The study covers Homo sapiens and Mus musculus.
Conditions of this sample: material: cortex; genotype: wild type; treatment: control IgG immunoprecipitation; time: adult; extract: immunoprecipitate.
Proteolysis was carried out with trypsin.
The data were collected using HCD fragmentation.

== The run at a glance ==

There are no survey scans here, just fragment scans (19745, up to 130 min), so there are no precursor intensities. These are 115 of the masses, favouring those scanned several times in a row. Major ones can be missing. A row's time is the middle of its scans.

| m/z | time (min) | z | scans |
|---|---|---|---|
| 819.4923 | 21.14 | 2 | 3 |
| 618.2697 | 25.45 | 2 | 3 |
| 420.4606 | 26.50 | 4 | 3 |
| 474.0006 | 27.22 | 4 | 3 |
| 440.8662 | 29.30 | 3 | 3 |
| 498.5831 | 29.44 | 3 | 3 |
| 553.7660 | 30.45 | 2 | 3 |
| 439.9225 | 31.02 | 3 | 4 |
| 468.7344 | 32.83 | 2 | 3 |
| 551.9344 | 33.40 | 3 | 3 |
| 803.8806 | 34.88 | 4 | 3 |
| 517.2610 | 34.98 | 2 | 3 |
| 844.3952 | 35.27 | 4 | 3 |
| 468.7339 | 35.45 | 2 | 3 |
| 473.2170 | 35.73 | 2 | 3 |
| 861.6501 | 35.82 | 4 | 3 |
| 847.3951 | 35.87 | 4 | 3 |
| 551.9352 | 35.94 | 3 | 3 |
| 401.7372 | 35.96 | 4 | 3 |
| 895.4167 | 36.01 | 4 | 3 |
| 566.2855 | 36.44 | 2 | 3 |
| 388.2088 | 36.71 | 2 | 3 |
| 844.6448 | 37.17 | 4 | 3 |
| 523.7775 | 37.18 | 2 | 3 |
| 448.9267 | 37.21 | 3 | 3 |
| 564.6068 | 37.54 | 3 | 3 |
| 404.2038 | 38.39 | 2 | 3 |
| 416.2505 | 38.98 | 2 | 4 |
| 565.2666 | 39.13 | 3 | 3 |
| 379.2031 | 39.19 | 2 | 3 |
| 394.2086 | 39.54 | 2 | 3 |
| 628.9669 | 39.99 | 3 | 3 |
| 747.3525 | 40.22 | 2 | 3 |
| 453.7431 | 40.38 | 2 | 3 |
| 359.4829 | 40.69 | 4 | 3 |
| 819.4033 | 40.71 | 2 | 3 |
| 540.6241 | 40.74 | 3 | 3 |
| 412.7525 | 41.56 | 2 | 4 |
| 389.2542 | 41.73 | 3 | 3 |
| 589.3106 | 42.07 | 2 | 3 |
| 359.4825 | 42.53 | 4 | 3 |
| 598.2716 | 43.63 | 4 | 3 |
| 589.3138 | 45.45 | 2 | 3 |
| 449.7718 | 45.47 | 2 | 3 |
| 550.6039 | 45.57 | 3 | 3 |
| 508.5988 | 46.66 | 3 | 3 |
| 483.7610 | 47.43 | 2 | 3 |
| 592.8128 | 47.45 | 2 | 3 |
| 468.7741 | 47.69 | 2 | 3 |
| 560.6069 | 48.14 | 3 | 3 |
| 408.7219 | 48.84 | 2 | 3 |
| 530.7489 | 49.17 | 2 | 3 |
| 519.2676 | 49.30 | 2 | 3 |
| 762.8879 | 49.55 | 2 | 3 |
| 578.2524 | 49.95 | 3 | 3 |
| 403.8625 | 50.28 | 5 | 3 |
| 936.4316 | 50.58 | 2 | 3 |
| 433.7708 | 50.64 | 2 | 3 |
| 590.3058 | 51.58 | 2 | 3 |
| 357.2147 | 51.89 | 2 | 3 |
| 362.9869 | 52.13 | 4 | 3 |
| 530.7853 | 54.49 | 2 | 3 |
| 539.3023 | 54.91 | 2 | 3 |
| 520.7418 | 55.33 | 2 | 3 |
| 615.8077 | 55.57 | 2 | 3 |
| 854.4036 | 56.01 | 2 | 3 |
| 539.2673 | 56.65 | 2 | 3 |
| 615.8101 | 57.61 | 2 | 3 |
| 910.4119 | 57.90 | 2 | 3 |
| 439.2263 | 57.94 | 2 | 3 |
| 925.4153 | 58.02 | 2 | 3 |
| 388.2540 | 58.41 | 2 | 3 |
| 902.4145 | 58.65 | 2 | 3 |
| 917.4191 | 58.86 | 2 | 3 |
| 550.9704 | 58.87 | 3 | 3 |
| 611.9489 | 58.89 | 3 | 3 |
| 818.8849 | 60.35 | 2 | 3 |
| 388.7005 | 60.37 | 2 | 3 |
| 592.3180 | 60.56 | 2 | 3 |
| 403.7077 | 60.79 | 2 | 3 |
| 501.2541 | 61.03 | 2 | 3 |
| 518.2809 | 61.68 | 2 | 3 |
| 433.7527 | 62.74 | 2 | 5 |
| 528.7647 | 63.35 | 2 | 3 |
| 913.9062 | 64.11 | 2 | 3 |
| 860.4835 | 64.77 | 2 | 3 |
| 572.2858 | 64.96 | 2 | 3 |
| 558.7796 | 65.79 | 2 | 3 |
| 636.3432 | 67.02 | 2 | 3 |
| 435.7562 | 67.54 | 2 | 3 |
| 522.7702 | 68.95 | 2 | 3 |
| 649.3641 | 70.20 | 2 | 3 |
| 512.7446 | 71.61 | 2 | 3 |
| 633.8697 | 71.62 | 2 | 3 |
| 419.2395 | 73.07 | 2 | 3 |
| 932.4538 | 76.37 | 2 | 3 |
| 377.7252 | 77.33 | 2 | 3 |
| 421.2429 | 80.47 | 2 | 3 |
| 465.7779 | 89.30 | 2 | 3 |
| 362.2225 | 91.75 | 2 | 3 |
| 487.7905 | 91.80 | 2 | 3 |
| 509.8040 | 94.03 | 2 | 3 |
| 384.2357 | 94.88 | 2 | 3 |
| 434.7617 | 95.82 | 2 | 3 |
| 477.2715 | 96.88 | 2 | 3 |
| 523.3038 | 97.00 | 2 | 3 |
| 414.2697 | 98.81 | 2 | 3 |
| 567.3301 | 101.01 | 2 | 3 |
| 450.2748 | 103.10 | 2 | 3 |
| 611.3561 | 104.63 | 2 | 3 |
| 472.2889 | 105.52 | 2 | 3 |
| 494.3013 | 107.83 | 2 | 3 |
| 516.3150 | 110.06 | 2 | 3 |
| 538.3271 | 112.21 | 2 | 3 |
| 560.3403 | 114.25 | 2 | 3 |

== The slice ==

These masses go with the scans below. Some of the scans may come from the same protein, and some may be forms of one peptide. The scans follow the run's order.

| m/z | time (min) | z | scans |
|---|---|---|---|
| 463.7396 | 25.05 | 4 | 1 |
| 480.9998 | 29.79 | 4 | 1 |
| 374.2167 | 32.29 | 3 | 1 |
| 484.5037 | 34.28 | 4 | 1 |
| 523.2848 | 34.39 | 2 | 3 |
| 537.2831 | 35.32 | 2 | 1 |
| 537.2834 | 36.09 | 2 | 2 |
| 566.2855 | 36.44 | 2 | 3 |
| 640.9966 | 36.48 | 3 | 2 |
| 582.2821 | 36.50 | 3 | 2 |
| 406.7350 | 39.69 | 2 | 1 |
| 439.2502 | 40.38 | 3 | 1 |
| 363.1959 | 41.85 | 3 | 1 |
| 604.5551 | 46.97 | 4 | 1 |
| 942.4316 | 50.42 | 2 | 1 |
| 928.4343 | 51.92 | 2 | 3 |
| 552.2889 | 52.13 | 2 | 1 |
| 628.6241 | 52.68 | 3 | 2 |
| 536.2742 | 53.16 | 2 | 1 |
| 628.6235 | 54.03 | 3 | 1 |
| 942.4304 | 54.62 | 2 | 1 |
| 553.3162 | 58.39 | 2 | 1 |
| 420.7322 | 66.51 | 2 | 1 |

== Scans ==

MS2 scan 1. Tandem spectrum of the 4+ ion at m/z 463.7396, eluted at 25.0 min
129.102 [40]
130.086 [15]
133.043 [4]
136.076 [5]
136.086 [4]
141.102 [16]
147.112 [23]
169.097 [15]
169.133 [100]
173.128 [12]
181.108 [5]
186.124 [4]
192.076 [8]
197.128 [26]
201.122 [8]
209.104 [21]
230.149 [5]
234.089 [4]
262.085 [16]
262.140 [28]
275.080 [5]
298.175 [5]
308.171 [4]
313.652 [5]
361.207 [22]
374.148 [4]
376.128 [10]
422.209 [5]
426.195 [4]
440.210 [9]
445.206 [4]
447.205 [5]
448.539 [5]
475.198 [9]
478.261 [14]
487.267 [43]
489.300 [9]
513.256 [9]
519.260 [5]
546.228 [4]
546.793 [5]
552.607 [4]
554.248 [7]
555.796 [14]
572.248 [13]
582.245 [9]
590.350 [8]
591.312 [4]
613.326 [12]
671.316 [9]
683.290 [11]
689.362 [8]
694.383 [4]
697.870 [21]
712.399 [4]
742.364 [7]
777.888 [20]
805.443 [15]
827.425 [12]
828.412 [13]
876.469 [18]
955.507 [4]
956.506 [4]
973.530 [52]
Candidate: PVTC(cam)NVAHPATNTKVDK
Confidence: 99%
Not ruled out: none
Explained peaks:
m/z 129.102: y1-H2O
m/z 130.086: y1-NH3
m/z 133.043: immonium C(cam)
m/z 141.102: int(PA-CO)
m/z 147.112: y1
m/z 169.097: int(PA)
m/z 169.133: a2
m/z 173.128: int(VT-CO)
m/z 181.108: y3²⁺
m/z 197.128: b2
m/z 201.122: int(VT)
m/z 209.104: int(AH)
m/z 230.149: int(TK)
m/z 234.089: int(TC(cam)-CO)
m/z 262.085: int(TC(cam))
m/z 262.140: y2
m/z 275.080: int(C(cam)N)
m/z 298.175: b3
m/z 308.171: int(VAH)
m/z 361.207: y3
m/z 374.148: int(C(cam)NV)
m/z 376.128: int(TC(cam)N)
m/z 440.210: b8²⁺
m/z 475.198: int(VTC(cam)N)
m/z 478.261: y9-H2O²⁺
m/z 487.267: y9²⁺
m/z 489.300: y4
m/z 546.793: y10-H2O²⁺
m/z 552.607: y15³⁺
m/z 555.796: y10²⁺
m/z 572.248: b5
m/z 590.350: y5
m/z 591.312: y11²⁺
m/z 613.326: int(PATNTK)
m/z 671.316: b6
m/z 689.362: y13-NH3²⁺
m/z 697.870: y13²⁺
m/z 777.888: y14²⁺
m/z 805.443: y7
m/z 828.412: y15²⁺
m/z 876.469: y8
m/z 955.507: y9-H2O
m/z 956.506: y9-NH3
m/z 973.530: y9

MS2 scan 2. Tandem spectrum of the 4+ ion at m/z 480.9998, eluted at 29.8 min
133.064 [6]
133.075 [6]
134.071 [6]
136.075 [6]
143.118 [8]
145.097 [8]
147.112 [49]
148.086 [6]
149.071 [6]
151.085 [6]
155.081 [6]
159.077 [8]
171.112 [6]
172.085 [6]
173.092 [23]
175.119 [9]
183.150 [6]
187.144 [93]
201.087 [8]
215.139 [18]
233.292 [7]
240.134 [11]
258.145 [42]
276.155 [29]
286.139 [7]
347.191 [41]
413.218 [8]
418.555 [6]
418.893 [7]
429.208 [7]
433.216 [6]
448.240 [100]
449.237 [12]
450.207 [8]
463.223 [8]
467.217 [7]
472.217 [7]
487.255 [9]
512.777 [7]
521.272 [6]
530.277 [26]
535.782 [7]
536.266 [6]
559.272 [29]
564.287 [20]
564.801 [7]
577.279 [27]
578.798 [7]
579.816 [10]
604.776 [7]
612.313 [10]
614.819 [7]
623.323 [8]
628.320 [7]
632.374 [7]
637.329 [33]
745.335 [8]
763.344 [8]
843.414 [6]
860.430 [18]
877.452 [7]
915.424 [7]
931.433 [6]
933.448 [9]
Candidate: (fo)-TLKGETTTKAVDAETAEK
Confidence: 45%
Not ruled out: TLKGET(fo)TTKAVDAETAEK, probability 15%; TLKGETT(fo)TKAVDAETAEK, probability 15%; TLKGETTT(fo)KAVDAETAEK, probability 10%
Localization is not certain.
Protein: Immunoglobulin G-binding protein G (spg, P06654, Streptococcus sp.), a common contaminant
Explained peaks, taking the likeliest candidate:
m/z 143.118: int(AV-CO)
m/z 145.097: int(TA-CO)
m/z 147.112: y1
m/z 155.081: int(TA-H2O)
m/z 171.112: int(AV)
m/z 173.092: int(TA)
m/z 201.087: int(AE)
m/z 215.139: a2
m/z 258.145: y2-H2O
m/z 276.155: y2
m/z 286.139: int(AVD)
m/z 347.191: y3
m/z 448.240: y4
m/z 559.272: y5-H2O
m/z 577.279: y5
m/z 579.816: b11²⁺
m/z 623.323: y12-H2O²⁺
m/z 628.320: b12-H2O²⁺
m/z 637.329: b12²⁺
m/z 745.335: y7-H2O
m/z 763.344: y7
m/z 843.414: b8-NH3
m/z 860.430: b8
m/z 933.448: y9

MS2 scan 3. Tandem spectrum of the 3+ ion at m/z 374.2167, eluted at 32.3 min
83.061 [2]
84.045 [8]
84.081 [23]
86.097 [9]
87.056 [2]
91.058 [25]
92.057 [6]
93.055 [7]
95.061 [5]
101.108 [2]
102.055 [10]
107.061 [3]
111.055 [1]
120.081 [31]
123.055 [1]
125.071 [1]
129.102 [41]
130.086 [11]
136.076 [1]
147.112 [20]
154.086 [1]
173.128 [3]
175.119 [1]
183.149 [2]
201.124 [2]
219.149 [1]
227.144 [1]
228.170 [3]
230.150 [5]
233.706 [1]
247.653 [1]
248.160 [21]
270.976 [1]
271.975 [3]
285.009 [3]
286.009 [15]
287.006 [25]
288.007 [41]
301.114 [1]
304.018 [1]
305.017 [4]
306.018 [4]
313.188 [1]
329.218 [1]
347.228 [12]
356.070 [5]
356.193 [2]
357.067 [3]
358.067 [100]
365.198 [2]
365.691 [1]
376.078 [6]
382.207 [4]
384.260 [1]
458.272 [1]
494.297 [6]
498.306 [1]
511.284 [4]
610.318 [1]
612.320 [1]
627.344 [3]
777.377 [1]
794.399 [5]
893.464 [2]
Candidate: VKVGNEFVTK
Confidence: 99%
Not ruled out: none
Protein: Myosin-4 (MYH4, Q9Y623, Homo sapiens)
Explained peaks:
m/z 84.045: immonium E-H2O
m/z 84.081: immonium K-NH3
m/z 87.056: immonium N
m/z 101.108: immonium K
m/z 102.055: immonium E
m/z 120.081: immonium F
m/z 129.102: y1-H2O
m/z 130.086: y1-NH3
m/z 147.112: y1
m/z 228.170: b2
m/z 230.150: y2-H2O
m/z 247.653: y4²⁺
m/z 248.160: y2
m/z 301.114: int(GNE)
m/z 329.218: y3-H2O
m/z 347.228: y3
m/z 384.260: b4
m/z 494.297: y4
m/z 498.306: b5
m/z 511.284: y9²⁺
m/z 610.318: b6-NH3
m/z 627.344: b6
m/z 777.377: y7-NH3
m/z 794.399: y7
m/z 893.464: y8

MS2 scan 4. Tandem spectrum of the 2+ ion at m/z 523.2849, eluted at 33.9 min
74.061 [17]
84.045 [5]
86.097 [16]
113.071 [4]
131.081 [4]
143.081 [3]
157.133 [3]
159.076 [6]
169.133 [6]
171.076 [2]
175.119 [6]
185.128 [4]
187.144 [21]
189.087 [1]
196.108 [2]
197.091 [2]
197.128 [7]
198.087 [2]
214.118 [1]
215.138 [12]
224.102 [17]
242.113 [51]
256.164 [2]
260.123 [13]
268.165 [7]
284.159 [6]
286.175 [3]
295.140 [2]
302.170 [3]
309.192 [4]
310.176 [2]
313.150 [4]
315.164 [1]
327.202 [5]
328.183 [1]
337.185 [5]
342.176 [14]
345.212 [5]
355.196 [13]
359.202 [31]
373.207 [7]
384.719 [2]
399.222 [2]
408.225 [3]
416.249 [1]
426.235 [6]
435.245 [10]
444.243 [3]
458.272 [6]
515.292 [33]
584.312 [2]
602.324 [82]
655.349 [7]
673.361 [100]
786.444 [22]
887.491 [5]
Candidate: ASTLASGVPSR
Confidence: 99%
Not ruled out: none
Explained peaks:
m/z 74.061: immonium T
m/z 86.097: immonium L/I
m/z 131.081: a2
m/z 157.133: int(LA-CO)
m/z 159.076: b2
m/z 169.133: int(VP-CO)
m/z 171.076: int(ST-H2O)
m/z 175.119: y1
m/z 185.128: int(LA)
m/z 187.144: int(TL-CO)
m/z 189.087: int(ST)
m/z 197.128: int(VP)
m/z 215.138: int(TL)
m/z 242.113: b3-H2O
m/z 260.123: b3
m/z 268.165: int(TLA-H2O)
m/z 284.159: int(VPS)
m/z 286.175: int(TLA)
m/z 302.170: int(STL)
m/z 315.164: int(ASGV)
m/z 328.183: y7-H2O²⁺
m/z 337.185: y7²⁺
m/z 342.176: y3-NH3
m/z 345.212: a4
m/z 355.196: b4-H2O
m/z 359.202: y3
m/z 373.207: b4
m/z 384.719: y8-H2O²⁺
m/z 416.249: a5
m/z 426.235: b5-H2O
m/z 435.245: y9-H2O²⁺
m/z 444.243: b5
m/z 458.272: y4
m/z 515.292: y5
m/z 584.312: y6-H2O
m/z 602.324: y6
m/z 655.349: y7-H2O
m/z 673.361: y7
m/z 786.444: y8
m/z 887.491: y9

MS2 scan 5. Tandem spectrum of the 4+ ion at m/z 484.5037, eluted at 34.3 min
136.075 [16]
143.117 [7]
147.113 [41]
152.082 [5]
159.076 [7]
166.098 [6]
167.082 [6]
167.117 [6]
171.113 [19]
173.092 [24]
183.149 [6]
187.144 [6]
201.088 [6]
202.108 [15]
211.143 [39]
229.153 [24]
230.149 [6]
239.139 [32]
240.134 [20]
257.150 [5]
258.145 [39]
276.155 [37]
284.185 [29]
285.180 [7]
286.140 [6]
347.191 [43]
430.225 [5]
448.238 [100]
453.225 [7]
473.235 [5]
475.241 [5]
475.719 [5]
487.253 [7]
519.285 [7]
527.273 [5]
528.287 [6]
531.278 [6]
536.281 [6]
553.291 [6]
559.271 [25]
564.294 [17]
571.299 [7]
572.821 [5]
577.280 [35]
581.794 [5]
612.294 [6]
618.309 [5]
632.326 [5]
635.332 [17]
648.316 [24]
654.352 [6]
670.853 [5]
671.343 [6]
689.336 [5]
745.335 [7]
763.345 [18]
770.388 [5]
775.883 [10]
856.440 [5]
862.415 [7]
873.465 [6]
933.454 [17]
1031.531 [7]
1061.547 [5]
Candidate: (ac)-TLKGETTTKAVDAETAEK
Confidence: 85%
Not ruled out: none
Protein: Immunoglobulin G-binding protein G (spg, P06654, Streptococcus sp.), a common contaminant
Explained peaks:
m/z 143.117: int(AV-CO)
m/z 147.113: y1
m/z 171.113: int(AV)
m/z 173.092: int(TA)
m/z 201.088: int(AE)
m/z 229.153: a2
m/z 230.149: int(TK)
m/z 239.139: b2-H2O
m/z 257.150: b2
m/z 258.145: y2-H2O
m/z 276.155: y2
m/z 286.140: int(AVD)
m/z 347.191: y3
m/z 430.225: y4-H2O
m/z 448.238: y4
m/z 528.287: b10-H2O²⁺
m/z 531.278: y10²⁺
m/z 553.291: b5-H2O
m/z 559.271: y5-H2O
m/z 571.299: b5
m/z 577.280: y5
m/z 581.794: y11²⁺
m/z 632.326: y12²⁺
m/z 635.332: b12-H2O²⁺
m/z 648.316: y6
m/z 654.352: b6-H2O
m/z 670.853: b13-H2O²⁺
m/z 671.343: b13-NH3²⁺
m/z 745.335: y7-H2O
m/z 763.345: y7
m/z 775.883: y15²⁺
m/z 856.440: b8-H2O
m/z 862.415: y8
m/z 933.454: y9
m/z 1061.547: y10

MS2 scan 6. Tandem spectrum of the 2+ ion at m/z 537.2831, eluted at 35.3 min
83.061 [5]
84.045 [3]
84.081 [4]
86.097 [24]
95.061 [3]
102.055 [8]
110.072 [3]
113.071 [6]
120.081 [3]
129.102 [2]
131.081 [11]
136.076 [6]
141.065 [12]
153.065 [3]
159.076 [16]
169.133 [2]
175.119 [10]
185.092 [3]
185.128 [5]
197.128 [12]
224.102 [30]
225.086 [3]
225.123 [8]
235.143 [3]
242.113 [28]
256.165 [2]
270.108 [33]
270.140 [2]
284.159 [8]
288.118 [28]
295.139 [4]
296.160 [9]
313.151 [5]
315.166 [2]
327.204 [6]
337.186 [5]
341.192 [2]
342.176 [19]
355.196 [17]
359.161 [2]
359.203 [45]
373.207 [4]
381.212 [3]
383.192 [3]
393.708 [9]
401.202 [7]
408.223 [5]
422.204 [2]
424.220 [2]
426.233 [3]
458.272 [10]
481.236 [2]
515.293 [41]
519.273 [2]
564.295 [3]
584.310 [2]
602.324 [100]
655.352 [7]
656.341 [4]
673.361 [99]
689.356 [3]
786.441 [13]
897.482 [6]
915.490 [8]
Relative to scan 4, the neutral mass is about 28.00 Da heavier. Recurring here: scan 4's y1, y3, y4, y5, y6, y7, y7²⁺ and y8. Moved by the same mass: scan 4's b3 to 288.118, b4 to 401.202, y9 to 915.490.
Candidate: AST(fo)LASGVPSR
Confidence: 90%
Not ruled out: none
Explained peaks:
m/z 86.097: immonium L/I
m/z 131.081: a2
m/z 141.065: b2-H2O
m/z 159.076: b2
m/z 169.133: int(VP-CO)
m/z 175.119: y1
m/z 185.092: int(PS)
m/z 185.128: int(LA)
m/z 197.128: int(VP)
m/z 270.108: b3-H2O
m/z 284.159: int(VPS)
m/z 288.118: b3
m/z 315.166: int(ASGV)
m/z 337.186: y7²⁺
m/z 341.192: y3-H2O
m/z 342.176: y3-NH3
m/z 359.203: y3
m/z 373.207: a4
m/z 383.192: b4-H2O
m/z 401.202: b4
m/z 458.272: y4
m/z 515.293: y5
m/z 584.310: y6-H2O
m/z 602.324: y6
m/z 655.352: y7-H2O
m/z 656.341: y7-NH3
m/z 673.361: y7
m/z 786.441: y8
m/z 897.482: y9-H2O
m/z 915.490: y9

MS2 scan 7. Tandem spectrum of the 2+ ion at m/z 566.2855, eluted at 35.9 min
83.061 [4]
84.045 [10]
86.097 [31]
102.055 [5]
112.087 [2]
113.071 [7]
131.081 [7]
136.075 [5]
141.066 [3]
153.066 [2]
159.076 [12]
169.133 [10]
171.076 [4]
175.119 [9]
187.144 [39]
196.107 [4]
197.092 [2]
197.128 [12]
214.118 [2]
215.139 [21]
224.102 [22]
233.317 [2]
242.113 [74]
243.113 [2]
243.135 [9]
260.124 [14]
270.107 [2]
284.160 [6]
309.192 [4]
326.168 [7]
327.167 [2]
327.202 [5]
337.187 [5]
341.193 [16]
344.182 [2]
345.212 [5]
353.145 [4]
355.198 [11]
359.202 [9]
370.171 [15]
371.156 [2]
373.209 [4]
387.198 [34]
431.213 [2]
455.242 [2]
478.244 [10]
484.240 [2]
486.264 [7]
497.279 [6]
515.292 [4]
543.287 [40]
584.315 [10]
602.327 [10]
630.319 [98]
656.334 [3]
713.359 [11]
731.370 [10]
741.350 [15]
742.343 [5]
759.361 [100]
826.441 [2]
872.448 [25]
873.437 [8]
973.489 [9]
Candidate: ASTLESGVPS(fo)R
Confidence: 85%
Not ruled out: none
Explained peaks:
m/z 84.045: immonium E-H2O
m/z 86.097: immonium L/I
m/z 102.055: immonium E
m/z 112.087: immonium R-NH3
m/z 131.081: a2
m/z 141.066: b2-H2O
m/z 159.076: b2
m/z 169.133: int(VP-CO)
m/z 175.119: y1
m/z 187.144: int(TL-CO)
m/z 197.128: int(VP)
m/z 215.139: int(TL)
m/z 242.113: b3-H2O
m/z 243.135: int(LE)
m/z 260.124: b3
m/z 326.168: int(TLE-H2O)
m/z 344.182: int(TLE)
m/z 345.212: a4
m/z 355.198: b4-H2O
m/z 370.171: y3-NH3
m/z 373.209: b4
m/z 387.198: y3
m/z 431.213: int(STLE)
m/z 478.244: y9-H2O²⁺
m/z 484.240: b5-H2O
m/z 486.264: y4
m/z 543.287: y5
m/z 630.319: y6
m/z 741.350: y7-H2O
m/z 759.361: y7
m/z 872.448: y8
m/z 973.489: y9

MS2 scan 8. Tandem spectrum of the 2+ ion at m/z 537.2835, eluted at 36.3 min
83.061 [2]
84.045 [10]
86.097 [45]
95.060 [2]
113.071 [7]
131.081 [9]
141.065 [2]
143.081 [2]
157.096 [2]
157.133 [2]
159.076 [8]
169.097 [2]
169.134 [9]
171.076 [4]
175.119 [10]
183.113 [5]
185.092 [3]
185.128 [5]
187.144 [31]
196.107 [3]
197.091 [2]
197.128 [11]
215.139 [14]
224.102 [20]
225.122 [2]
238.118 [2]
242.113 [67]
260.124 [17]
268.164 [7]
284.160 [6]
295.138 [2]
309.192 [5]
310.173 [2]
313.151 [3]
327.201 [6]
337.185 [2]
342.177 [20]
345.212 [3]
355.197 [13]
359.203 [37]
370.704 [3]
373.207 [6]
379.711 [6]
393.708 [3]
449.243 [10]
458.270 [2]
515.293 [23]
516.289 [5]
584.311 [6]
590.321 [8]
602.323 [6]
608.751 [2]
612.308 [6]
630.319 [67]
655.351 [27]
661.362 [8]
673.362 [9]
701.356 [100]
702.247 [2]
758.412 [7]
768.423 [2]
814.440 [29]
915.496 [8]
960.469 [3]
Same precursor as scan 6. A modification may sit on another residue here, which would move the fragments between the two sites. Recurring here: scan 6's b2, y1, y3, y4, y5 and y9.
Candidate: ASTLAS(fo)GVPSR
Confidence: 90%
Not ruled out: none
Explained peaks:
m/z 86.097: immonium L/I
m/z 131.081: a2
m/z 141.065: b2-H2O
m/z 157.096: int(GV)
m/z 157.133: int(LA-CO)
m/z 159.076: b2
m/z 169.134: int(VP-CO)
m/z 175.119: y1
m/z 185.092: int(PS)
m/z 185.128: int(LA)
m/z 187.144: int(TL-CO)
m/z 197.128: int(VP)
m/z 215.139: int(TL)
m/z 242.113: b3-H2O
m/z 260.124: b3
m/z 284.160: int(VPS)
m/z 342.177: y3-NH3
m/z 345.212: a4
m/z 355.197: b4-H2O
m/z 359.203: y3
m/z 373.207: b4
m/z 449.243: y9-H2O²⁺
m/z 458.270: y4
m/z 515.293: y5
m/z 612.308: y6-H2O
m/z 630.319: y6
m/z 701.356: y7
m/z 814.440: y8
m/z 915.496: y9

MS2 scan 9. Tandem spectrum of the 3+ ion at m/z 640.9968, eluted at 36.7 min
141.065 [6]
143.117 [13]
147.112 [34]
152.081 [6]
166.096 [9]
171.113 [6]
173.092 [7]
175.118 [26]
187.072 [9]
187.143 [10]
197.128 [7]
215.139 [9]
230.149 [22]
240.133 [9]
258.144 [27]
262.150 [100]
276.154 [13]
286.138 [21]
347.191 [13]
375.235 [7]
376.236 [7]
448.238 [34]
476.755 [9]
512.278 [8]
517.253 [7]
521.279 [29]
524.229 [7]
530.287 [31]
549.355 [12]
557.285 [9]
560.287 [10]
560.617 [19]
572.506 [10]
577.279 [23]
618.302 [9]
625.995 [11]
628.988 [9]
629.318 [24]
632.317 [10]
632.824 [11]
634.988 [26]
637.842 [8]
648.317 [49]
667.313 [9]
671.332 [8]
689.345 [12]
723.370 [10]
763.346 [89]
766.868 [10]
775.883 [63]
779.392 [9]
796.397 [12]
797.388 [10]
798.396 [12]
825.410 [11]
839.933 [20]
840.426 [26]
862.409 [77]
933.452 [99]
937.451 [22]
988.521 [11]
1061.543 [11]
Candidate: TLK(fo)GETTTKAVDAETAEK
Confidence: 40%
Not ruled out: (fo)-TLKGETTTKAVDAETAEK, probability 30%; T(fo)LKGETTTKAVDAETAEK, probability 10%
Localization is not certain.
Protein: Immunoglobulin G-binding protein G (spg, P06654, Streptococcus sp.), a common contaminant
Explained peaks, taking the likeliest candidate:
m/z 143.117: int(AV-CO)
m/z 147.112: y1
m/z 171.113: int(AV)
m/z 173.092: int(TA)
m/z 187.072: int(GE)
m/z 187.143: a2
m/z 197.128: b2-H2O
m/z 215.139: b2
m/z 230.149: int(TK)
m/z 258.144: y2-H2O
m/z 276.154: y2
m/z 286.138: int(AVD)
m/z 347.191: y3
m/z 448.238: y4
m/z 521.279: b10-H2O²⁺
m/z 530.287: b10²⁺
m/z 557.285: b5
m/z 577.279: y5
m/z 632.317: y12²⁺
m/z 632.824: y12²⁺ M+1
m/z 634.988: parent-H2O³⁺
m/z 648.317: y6
m/z 763.346: y7
m/z 766.868: y15-H2O²⁺
m/z 775.883: y15²⁺
m/z 779.392: b15-NH3²⁺
m/z 862.409: y8
m/z 933.452: y9
m/z 988.521: b9
m/z 1061.543: y10

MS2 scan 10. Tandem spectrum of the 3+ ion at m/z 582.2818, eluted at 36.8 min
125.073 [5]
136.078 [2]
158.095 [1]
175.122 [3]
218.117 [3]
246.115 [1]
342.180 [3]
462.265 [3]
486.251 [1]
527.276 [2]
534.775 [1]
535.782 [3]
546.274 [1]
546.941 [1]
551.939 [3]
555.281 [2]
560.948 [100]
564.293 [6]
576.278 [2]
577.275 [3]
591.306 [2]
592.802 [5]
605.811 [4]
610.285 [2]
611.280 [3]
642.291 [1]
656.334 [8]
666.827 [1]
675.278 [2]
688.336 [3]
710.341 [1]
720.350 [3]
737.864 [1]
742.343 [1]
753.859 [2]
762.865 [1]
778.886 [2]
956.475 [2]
Candidate: unidentified

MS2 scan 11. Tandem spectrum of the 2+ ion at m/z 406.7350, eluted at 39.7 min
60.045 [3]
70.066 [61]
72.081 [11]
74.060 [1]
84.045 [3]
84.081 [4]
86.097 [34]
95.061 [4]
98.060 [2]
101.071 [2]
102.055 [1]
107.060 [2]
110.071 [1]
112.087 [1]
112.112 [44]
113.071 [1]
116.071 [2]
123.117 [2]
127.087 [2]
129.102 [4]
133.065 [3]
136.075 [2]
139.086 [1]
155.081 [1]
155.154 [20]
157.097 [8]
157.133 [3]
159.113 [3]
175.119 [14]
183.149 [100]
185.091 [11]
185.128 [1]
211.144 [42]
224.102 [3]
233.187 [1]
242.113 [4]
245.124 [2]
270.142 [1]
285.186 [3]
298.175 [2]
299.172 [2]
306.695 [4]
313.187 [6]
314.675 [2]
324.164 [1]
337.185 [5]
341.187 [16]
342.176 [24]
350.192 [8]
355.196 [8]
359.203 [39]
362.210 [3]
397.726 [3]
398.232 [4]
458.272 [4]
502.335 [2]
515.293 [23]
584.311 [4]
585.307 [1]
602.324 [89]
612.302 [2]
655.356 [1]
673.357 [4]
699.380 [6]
Candidate: LPSGPSVR
Confidence: 95%
Not ruled out: none
Protein: NADH dehydrogenase [ubiquinone] 1 subunit C1, mitochondrial (NDUFC1, O43677, Homo sapiens)
Explained peaks:
m/z 60.045: immonium S
m/z 70.066: immonium P
m/z 72.081: immonium V
m/z 86.097: immonium L/I
m/z 112.087: immonium R-NH3
m/z 127.087: int(GP-CO)
m/z 155.081: int(GP)
m/z 157.097: int(PS-CO)
m/z 175.119: y1
m/z 183.149: a2
m/z 185.091: int(PS)
m/z 211.144: b2
m/z 224.102: int(PSG-H2O)
m/z 242.113: int(PSG)
m/z 298.175: b3
m/z 337.185: b4-H2O
m/z 341.187: y7-H2O²⁺
m/z 350.192: y7²⁺
m/z 355.196: b4
m/z 397.726: parent-H2O²⁺
m/z 458.272: y4
m/z 515.293: y5
m/z 584.311: y6-H2O
m/z 602.324: y6
m/z 699.380: y7

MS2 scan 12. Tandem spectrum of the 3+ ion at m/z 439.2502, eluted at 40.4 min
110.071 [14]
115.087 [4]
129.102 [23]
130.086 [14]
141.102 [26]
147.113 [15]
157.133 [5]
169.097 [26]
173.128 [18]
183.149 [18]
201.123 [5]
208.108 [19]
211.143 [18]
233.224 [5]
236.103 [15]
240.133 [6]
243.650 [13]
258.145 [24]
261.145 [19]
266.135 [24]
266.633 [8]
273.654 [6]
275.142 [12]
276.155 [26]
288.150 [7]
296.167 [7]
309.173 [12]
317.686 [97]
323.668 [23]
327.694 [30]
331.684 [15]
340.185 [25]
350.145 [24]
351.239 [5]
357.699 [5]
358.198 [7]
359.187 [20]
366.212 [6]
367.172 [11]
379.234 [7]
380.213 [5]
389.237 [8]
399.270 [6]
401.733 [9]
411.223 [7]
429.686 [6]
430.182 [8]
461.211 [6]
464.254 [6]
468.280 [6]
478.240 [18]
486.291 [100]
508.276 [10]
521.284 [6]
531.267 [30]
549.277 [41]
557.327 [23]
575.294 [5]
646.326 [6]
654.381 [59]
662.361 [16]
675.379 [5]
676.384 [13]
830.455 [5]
Candidate: KSQDSRKPLQ(deam)K
Confidence: 50%
Not ruled out: none
Protein: Isoform 2 of Elongation factor 1-delta (EEF1D, P29692-2, Homo sapiens), if the peptide is right
Explained peaks:
m/z 129.102: y1-H2O
m/z 130.086: y1-NH3
m/z 147.113: y1
m/z 243.650: y4²⁺
m/z 258.145: y2-H2O
m/z 276.155: y2
m/z 389.237: y3
m/z 464.254: b8²⁺
m/z 468.280: y4-H2O
m/z 486.291: y4
m/z 830.455: b7

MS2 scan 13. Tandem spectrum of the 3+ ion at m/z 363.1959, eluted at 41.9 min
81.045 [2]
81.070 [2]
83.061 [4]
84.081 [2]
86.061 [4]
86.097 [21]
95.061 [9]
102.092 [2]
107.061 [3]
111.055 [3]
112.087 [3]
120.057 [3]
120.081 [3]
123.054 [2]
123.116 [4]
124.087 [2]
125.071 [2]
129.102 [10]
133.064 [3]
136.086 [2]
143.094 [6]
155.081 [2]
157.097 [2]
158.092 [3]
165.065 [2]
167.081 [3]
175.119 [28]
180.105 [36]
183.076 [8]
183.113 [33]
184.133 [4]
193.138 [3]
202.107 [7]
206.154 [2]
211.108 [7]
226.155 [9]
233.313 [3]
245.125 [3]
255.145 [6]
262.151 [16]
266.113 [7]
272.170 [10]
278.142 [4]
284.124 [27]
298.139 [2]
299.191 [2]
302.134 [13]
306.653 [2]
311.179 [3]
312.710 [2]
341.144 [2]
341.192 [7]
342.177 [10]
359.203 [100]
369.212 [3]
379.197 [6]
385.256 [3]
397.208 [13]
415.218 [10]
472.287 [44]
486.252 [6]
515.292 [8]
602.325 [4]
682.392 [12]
Against scan 4, the neutral mass is about 42.01 Da heavier. Shared peaks include that scan's y1, y3, y5 and y6. Shifted by that mass: that scan's b3 to 302.134, b4 to 415.218, b5 to 486.252.
Candidate: (ac)-ASTLASGVPSR
Confidence: 90%
Not ruled out: none
Explained peaks:
m/z 86.061: a1
m/z 86.097: immonium L/I
m/z 112.087: immonium R-NH3
m/z 129.102: int(GV-CO)
m/z 157.097: int(GV)
m/z 158.092: y1-NH3
m/z 175.119: y1
m/z 180.105: y3²⁺
m/z 183.076: b2-H2O
m/z 245.125: y2-NH3
m/z 262.151: y2
m/z 284.124: b3-H2O
m/z 302.134: b3
m/z 341.192: y3-H2O
m/z 342.177: y3-NH3
m/z 359.203: y3
m/z 397.208: b4-H2O
m/z 415.218: b4
m/z 486.252: b5
m/z 515.292: y5
m/z 602.325: y6

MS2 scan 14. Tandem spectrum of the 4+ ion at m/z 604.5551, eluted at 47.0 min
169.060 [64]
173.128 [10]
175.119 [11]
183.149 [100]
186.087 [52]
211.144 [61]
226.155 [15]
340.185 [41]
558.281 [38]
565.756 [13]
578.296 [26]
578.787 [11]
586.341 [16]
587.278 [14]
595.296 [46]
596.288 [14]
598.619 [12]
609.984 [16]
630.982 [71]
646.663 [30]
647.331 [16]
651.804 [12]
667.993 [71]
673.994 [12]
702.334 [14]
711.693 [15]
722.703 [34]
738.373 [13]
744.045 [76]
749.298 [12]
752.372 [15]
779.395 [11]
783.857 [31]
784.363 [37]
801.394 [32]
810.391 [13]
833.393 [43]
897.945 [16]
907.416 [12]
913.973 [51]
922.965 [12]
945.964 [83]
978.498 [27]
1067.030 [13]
Candidate: GQPLEPKVYTM(ox)GPPREELS(fo)SR
Confidence: 40%
Not ruled out: GQPLEPKVYTM(ox)GPPREELSS(fo)R, probability 40%
Localization is not certain.
Explained peaks, taking the likeliest candidate:
m/z 169.060: b2-NH3
m/z 175.119: y1
m/z 186.087: b2
m/z 340.185: int(PLE)
m/z 558.281: y19⁴⁺
m/z 578.296: y10²⁺
m/z 630.982: y16³⁺
m/z 651.804: y11²⁺
m/z 673.994: y17³⁺
m/z 702.334: y12²⁺
m/z 711.693: y18³⁺
m/z 744.045: y19³⁺
m/z 783.857: y13²⁺
m/z 784.363: y13²⁺ M+1
m/z 801.394: y14-CH4SO²⁺
m/z 833.393: y14²⁺
m/z 913.973: y16-CH4SO²⁺
m/z 945.964: y16²⁺
m/z 1067.030: y18²⁺

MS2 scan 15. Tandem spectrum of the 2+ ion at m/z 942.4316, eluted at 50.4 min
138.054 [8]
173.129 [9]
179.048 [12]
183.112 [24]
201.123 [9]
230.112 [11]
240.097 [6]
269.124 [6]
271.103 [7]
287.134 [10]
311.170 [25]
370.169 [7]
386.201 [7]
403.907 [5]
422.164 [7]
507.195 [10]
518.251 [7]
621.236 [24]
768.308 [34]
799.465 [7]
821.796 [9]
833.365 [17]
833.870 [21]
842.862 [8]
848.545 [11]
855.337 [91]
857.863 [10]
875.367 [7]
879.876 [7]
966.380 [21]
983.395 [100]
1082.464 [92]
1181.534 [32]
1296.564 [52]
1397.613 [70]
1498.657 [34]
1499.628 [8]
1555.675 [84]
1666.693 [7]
Candidate: VTQGTTS(fo)VVQSFNRGDC(cam)
Confidence: 90%
Not ruled out: none
Explained peaks:
m/z 173.129: a2
m/z 179.048: y1
m/z 183.112: b2-H2O
m/z 201.123: b2
m/z 230.112: int(TQ)
m/z 269.124: int(TQG-H2O)
m/z 287.134: int(TQG)
m/z 311.170: b3-H2O
m/z 386.201: b4
m/z 507.195: y4
m/z 621.236: y5
m/z 768.308: y6
m/z 833.365: y15-H2O²⁺
m/z 833.870: y15-H2O²⁺ M+1
m/z 855.337: y7
m/z 966.380: y8-NH3
m/z 983.395: y8
m/z 1082.464: y9
m/z 1181.534: y10
m/z 1296.564: y11
m/z 1397.613: y12
m/z 1498.657: y13
m/z 1555.675: y14
m/z 1666.693: y15-NH3

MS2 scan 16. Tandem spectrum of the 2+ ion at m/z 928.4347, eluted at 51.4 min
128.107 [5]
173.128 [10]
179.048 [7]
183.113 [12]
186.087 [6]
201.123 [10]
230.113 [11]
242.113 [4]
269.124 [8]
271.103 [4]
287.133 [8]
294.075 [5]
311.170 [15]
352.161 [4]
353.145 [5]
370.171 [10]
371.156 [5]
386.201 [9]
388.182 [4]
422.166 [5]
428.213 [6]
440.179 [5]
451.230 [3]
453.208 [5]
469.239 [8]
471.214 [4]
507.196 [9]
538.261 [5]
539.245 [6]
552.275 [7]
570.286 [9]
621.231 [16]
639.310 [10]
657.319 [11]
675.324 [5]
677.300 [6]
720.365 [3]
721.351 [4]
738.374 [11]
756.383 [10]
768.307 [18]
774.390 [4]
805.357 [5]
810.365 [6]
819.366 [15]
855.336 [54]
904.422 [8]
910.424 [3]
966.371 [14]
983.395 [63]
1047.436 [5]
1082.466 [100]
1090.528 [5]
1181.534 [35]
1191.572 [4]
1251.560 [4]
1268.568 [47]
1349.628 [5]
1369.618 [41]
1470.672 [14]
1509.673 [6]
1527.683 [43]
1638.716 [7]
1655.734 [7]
Compared with scan 15, the neutral mass is about 27.99 Da lighter. Shared peaks include that scan's y1, y4, y5, y6, y7, y8, y9 and y10. Shifted by that mass: that scan's y11 to 1268.568, y12 to 1369.618, y13 to 1470.672, y14 to 1527.683.
Candidate: VTQGTTSVVQSFNRGDC(cam)
Confidence: 99%
Not ruled out: none
Explained peaks:
m/z 173.128: a2
m/z 179.048: y1
m/z 183.113: b2-H2O
m/z 186.087: int(QG)
m/z 201.123: b2
m/z 230.113: int(TQ)
m/z 269.124: int(TQG-H2O)
m/z 287.133: int(TQG)
m/z 294.075: y2
m/z 311.170: b3-H2O
m/z 386.201: b4
m/z 388.182: int(TQGT)
m/z 469.239: b5-H2O
m/z 507.196: y4
m/z 570.286: b6-H2O
m/z 621.231: y5
m/z 657.319: b7-H2O
m/z 675.324: b7
m/z 756.383: b8-H2O
m/z 768.307: y6
m/z 774.390: b8
m/z 819.366: y15-H2O²⁺
m/z 855.336: y7
m/z 966.371: y8-NH3
m/z 983.395: y8
m/z 1082.466: y9
m/z 1181.534: y10
m/z 1268.568: y11
m/z 1369.618: y12
m/z 1470.672: y13
m/z 1509.673: y14-H2O
m/z 1527.683: y14
m/z 1638.716: y15-NH3
m/z 1655.734: y15

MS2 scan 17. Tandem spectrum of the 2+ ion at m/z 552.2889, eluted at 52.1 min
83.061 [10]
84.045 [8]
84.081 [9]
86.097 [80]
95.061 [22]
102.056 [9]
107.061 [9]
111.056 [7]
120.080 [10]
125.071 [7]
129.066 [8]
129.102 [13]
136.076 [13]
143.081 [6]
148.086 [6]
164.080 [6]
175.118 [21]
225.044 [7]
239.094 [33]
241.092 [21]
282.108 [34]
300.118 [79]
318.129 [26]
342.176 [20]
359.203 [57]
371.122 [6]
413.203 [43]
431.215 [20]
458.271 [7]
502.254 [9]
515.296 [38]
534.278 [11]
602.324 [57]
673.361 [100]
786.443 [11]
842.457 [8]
Candidate: (fo)-TSTLASGVPSR
Confidence: 85%
Not ruled out: none
Explained peaks:
m/z 86.097: immonium L/I
m/z 102.056: a1
m/z 175.118: y1
m/z 300.118: b3-H2O
m/z 318.129: b3
m/z 342.176: y3-NH3
m/z 359.203: y3
m/z 413.203: b4-H2O
m/z 431.215: b4
m/z 458.271: y4
m/z 502.254: b5
m/z 515.296: y5
m/z 602.324: y6
m/z 673.361: y7
m/z 786.443: y8

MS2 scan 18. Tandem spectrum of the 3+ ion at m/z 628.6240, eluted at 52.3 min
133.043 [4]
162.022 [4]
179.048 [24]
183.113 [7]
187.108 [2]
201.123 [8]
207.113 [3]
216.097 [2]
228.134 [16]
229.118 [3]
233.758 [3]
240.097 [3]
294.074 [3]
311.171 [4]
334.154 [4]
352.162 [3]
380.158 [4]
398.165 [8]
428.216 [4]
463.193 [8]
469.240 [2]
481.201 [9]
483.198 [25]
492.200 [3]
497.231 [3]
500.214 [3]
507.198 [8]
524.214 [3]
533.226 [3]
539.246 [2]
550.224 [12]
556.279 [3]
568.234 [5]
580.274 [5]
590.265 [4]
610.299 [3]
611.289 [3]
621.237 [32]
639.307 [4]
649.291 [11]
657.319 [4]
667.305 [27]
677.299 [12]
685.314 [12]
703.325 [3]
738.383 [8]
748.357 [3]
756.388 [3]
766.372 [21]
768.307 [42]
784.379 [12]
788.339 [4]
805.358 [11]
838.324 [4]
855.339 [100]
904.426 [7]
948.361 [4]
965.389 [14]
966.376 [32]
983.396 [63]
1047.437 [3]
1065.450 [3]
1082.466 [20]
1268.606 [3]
Same neutral mass as scan 15, at another charge, but 2 min later. The peaks in common include scan 15's b2, y1, y4, y5, y6, y7, y8 and y9.
Candidate: VTQGTTS(fo)VVQSFNRGDC(cam)
Confidence: 60%
Not ruled out: VTQGTT(fo)SVVQSFNRGDC(cam), probability 25%
Localization is not certain.
Explained peaks, taking the likeliest candidate:
m/z 133.043: immonium C(cam)
m/z 179.048: y1
m/z 183.113: b2-H2O
m/z 201.123: b2
m/z 216.097: int(QS)
m/z 228.134: int(VQ)
m/z 294.074: y2
m/z 311.171: b3-H2O
m/z 469.240: b5-H2O
m/z 483.198: y8-H2O²⁺
m/z 492.200: y8²⁺
m/z 507.198: y4
m/z 533.226: y9-NH3²⁺
m/z 621.237: y5
m/z 685.314: b7-H2O
m/z 703.325: b7
m/z 768.307: y6
m/z 784.379: b8-H2O
m/z 855.339: y7
m/z 965.389: y8-H2O
m/z 966.376: y8-NH3
m/z 983.396: y8
m/z 1082.466: y9

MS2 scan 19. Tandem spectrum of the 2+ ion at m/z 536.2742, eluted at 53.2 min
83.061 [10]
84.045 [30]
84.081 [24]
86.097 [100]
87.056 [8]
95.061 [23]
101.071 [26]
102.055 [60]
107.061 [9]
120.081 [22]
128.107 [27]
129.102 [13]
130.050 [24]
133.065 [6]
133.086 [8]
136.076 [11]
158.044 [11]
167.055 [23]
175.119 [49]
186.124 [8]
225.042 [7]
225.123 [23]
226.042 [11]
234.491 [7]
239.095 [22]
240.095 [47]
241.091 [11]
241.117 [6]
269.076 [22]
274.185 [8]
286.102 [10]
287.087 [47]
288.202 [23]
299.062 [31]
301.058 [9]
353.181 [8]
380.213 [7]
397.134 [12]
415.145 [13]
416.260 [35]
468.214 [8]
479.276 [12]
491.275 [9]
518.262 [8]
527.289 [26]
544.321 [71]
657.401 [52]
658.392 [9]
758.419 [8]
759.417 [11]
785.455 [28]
Candidate: (fo)-EEQLQQIR
Confidence: 85%
Not ruled out: none
Protein: Keratin, type I cytoskeletal 10 (KRT10, P13645, Homo sapiens) (or a close relative), a common contaminant
Explained peaks:
m/z 84.045: immonium E-H2O
m/z 86.097: immonium L/I
m/z 101.071: immonium Q
m/z 102.055: immonium E
m/z 130.050: a1
m/z 158.044: b1
m/z 175.119: y1
m/z 269.076: b2-H2O
m/z 287.087: b2
m/z 288.202: y2
m/z 397.134: b3-H2O
m/z 415.145: b3
m/z 416.260: y3
m/z 527.289: y4-NH3
m/z 544.321: y4
m/z 657.401: y5
m/z 785.455: y6

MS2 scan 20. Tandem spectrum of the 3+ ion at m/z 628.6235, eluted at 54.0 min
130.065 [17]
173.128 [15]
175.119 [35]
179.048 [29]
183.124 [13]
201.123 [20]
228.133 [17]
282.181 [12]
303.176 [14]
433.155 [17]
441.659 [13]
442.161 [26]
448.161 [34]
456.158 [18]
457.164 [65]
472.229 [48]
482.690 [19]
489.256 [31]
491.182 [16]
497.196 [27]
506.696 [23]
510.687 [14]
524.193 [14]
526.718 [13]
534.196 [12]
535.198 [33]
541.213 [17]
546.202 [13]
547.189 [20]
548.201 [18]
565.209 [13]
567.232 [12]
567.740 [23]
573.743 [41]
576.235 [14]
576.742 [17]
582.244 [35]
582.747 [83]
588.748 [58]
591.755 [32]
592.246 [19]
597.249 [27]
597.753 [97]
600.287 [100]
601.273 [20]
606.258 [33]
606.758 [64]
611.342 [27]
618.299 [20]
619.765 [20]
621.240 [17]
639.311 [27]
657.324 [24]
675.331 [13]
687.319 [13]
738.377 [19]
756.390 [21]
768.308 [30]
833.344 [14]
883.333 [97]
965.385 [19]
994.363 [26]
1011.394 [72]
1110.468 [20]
The same neutral mass as scan 15, in a different charge state, but 4 min later. A modification may sit on another residue here, which would move the fragments between the two sites. The peaks in common include that scan's b2, y1, y5 and y6.
Candidate: VTQGTTSVVQS(fo)FNRGDC(cam)
Confidence: 90%
Not ruled out: none
Explained peaks:
m/z 173.128: a2
m/z 179.048: y1
m/z 201.123: b2
m/z 497.196: y8-H2O²⁺
m/z 621.240: y5
m/z 657.324: b7-H2O
m/z 675.331: b7
m/z 756.390: b8-H2O
m/z 768.308: y6
m/z 883.333: y7
m/z 994.363: y8-NH3
m/z 1011.394: y8
m/z 1110.468: y9

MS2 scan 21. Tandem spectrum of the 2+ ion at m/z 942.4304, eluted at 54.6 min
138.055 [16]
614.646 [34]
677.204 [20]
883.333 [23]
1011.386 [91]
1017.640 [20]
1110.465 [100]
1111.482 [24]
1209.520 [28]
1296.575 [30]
Candidate: VTQGTTSVVQS(fo)FNRGDC(cam)
Confidence: 35%
Not ruled out: none
Explained peaks:
m/z 883.333: y7
m/z 1011.386: y8
m/z 1110.465: y9
m/z 1209.520: y10
m/z 1296.575: y11

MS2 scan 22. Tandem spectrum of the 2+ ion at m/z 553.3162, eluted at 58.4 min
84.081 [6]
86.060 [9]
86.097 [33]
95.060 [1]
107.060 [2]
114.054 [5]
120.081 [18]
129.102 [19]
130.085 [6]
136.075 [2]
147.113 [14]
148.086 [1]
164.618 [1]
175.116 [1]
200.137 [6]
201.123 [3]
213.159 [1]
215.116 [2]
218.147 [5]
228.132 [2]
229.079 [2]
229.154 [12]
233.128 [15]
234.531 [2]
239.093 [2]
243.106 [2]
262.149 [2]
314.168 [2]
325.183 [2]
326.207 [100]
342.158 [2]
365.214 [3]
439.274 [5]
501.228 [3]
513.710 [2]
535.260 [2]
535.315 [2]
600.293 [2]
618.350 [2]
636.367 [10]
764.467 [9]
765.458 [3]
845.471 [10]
Candidate: (ac)-ADIKTGIFAK
Confidence: 99%
Not ruled out: none
Protein: Amphiphysin (AMPH, P49418, Homo sapiens)
Explained peaks:
m/z 84.081: immonium K-NH3
m/z 86.060: a1
m/z 86.097: immonium L/I
m/z 114.054: b1
m/z 120.081: immonium F
m/z 129.102: y1-H2O
m/z 130.085: y1-NH3
m/z 147.113: y1
m/z 200.137: y2-H2O
m/z 201.123: y2-NH3
m/z 218.147: y2
m/z 229.079: b2
m/z 314.168: a3
m/z 342.158: b3
m/z 365.214: y3
m/z 439.274: y8²⁺
m/z 535.315: y5
m/z 618.350: y6-H2O
m/z 636.367: y6
m/z 764.467: y7

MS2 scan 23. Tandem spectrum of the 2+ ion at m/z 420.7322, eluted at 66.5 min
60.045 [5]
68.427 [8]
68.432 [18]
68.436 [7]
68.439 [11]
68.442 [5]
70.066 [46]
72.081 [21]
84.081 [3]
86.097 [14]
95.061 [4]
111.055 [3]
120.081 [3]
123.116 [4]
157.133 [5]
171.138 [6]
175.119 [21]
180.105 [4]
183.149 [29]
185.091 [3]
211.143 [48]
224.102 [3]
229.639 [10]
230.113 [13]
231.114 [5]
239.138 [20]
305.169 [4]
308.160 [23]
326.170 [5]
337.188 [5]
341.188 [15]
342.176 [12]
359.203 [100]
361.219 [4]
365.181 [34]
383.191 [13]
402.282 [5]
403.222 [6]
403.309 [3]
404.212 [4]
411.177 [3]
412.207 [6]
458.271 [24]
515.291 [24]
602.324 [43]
Against scan 11, the neutral mass is about 27.99 Da heavier. The peaks in common include that scan's y1, y4, y5 and y6. Moved by the same mass: that scan's b2 to 239.138, b3 to 326.170, b4 to 383.191.
Candidate: (fo)-LPSGPSVR
Confidence: 90%
Not ruled out: none
Protein: NADH dehydrogenase [ubiquinone] 1 subunit C1, mitochondrial (NDUFC1, O43677, Homo sapiens)
Explained peaks:
m/z 60.045: immonium S
m/z 70.066: immonium P
m/z 72.081: immonium V
m/z 86.097: immonium L/I
m/z 175.119: y1
m/z 185.091: int(PS)
m/z 211.143: a2
m/z 229.639: y4²⁺
m/z 239.138: b2
m/z 308.160: b3-H2O
m/z 326.170: b3
m/z 341.188: y7-H2O²⁺
m/z 361.219: y3
m/z 365.181: b4-H2O
m/z 383.191: b4
m/z 458.271: y4
m/z 515.291: y5
m/z 602.324: y6

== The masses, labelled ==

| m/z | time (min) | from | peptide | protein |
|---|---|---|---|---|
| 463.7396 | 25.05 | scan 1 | PVTC(cam)NVAHPATNTKVDK | - |
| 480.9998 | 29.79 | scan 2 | (fo)-TLKGETTTKAVDAETAEK (site uncertain) | spg of Streptococcus sp., a contaminant |
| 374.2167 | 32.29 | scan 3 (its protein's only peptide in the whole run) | VKVGNEFVTK | MYH4 (rests on one peptide) |
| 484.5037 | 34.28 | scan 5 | (ac)-TLKGETTTKAVDAETAEK | spg of Streptococcus sp., a contaminant |
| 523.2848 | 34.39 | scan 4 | ASTLASGVPSR | - |
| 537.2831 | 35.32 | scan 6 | AST(fo)LASGVPSR | - |
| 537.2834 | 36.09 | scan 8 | ASTLAS(fo)GVPSR | - |
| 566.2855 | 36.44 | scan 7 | ASTLESGVPS(fo)R | - |
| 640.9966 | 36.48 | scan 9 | TLK(fo)GETTTKAVDAETAEK (site uncertain) | spg of Streptococcus sp., a contaminant |
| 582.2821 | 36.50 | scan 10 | unknown | - |
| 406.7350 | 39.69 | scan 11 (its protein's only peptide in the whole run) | LPSGPSVR | NDUFC1 (rests on one peptide) |
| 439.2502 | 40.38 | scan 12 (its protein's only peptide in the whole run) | KSQDSRKPLQ(deam)K (only a guess) | EEF1D, if the peptide is right (rests on one peptide) |
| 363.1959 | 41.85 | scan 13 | (ac)-ASTLASGVPSR | - |
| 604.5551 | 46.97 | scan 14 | GQPLEPKVYTM(ox)GPPREELS(fo)SR (site uncertain) | - |
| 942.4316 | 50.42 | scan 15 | VTQGTTS(fo)VVQSFNRGDC(cam) | - |
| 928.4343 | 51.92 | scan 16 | VTQGTTSVVQSFNRGDC(cam) | - |
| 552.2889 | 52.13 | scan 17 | (fo)-TSTLASGVPSR | - |
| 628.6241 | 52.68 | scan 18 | VTQGTTS(fo)VVQSFNRGDC(cam) (site uncertain) | - |
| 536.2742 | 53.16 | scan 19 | (fo)-EEQLQQIR | KRT10 of Homo sapiens (or a close relative), a contaminant |
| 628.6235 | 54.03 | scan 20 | VTQGTTSVVQS(fo)FNRGDC(cam) | - |
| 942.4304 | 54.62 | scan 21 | VTQGTTSVVQS(fo)FNRGDC(cam) (only a guess) | - |
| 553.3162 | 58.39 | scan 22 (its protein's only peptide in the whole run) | (ac)-ADIKTGIFAK | AMPH (rests on one peptide) |
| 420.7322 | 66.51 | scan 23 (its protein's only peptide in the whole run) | (fo)-LPSGPSVR | NDUFC1 (rests on one peptide) |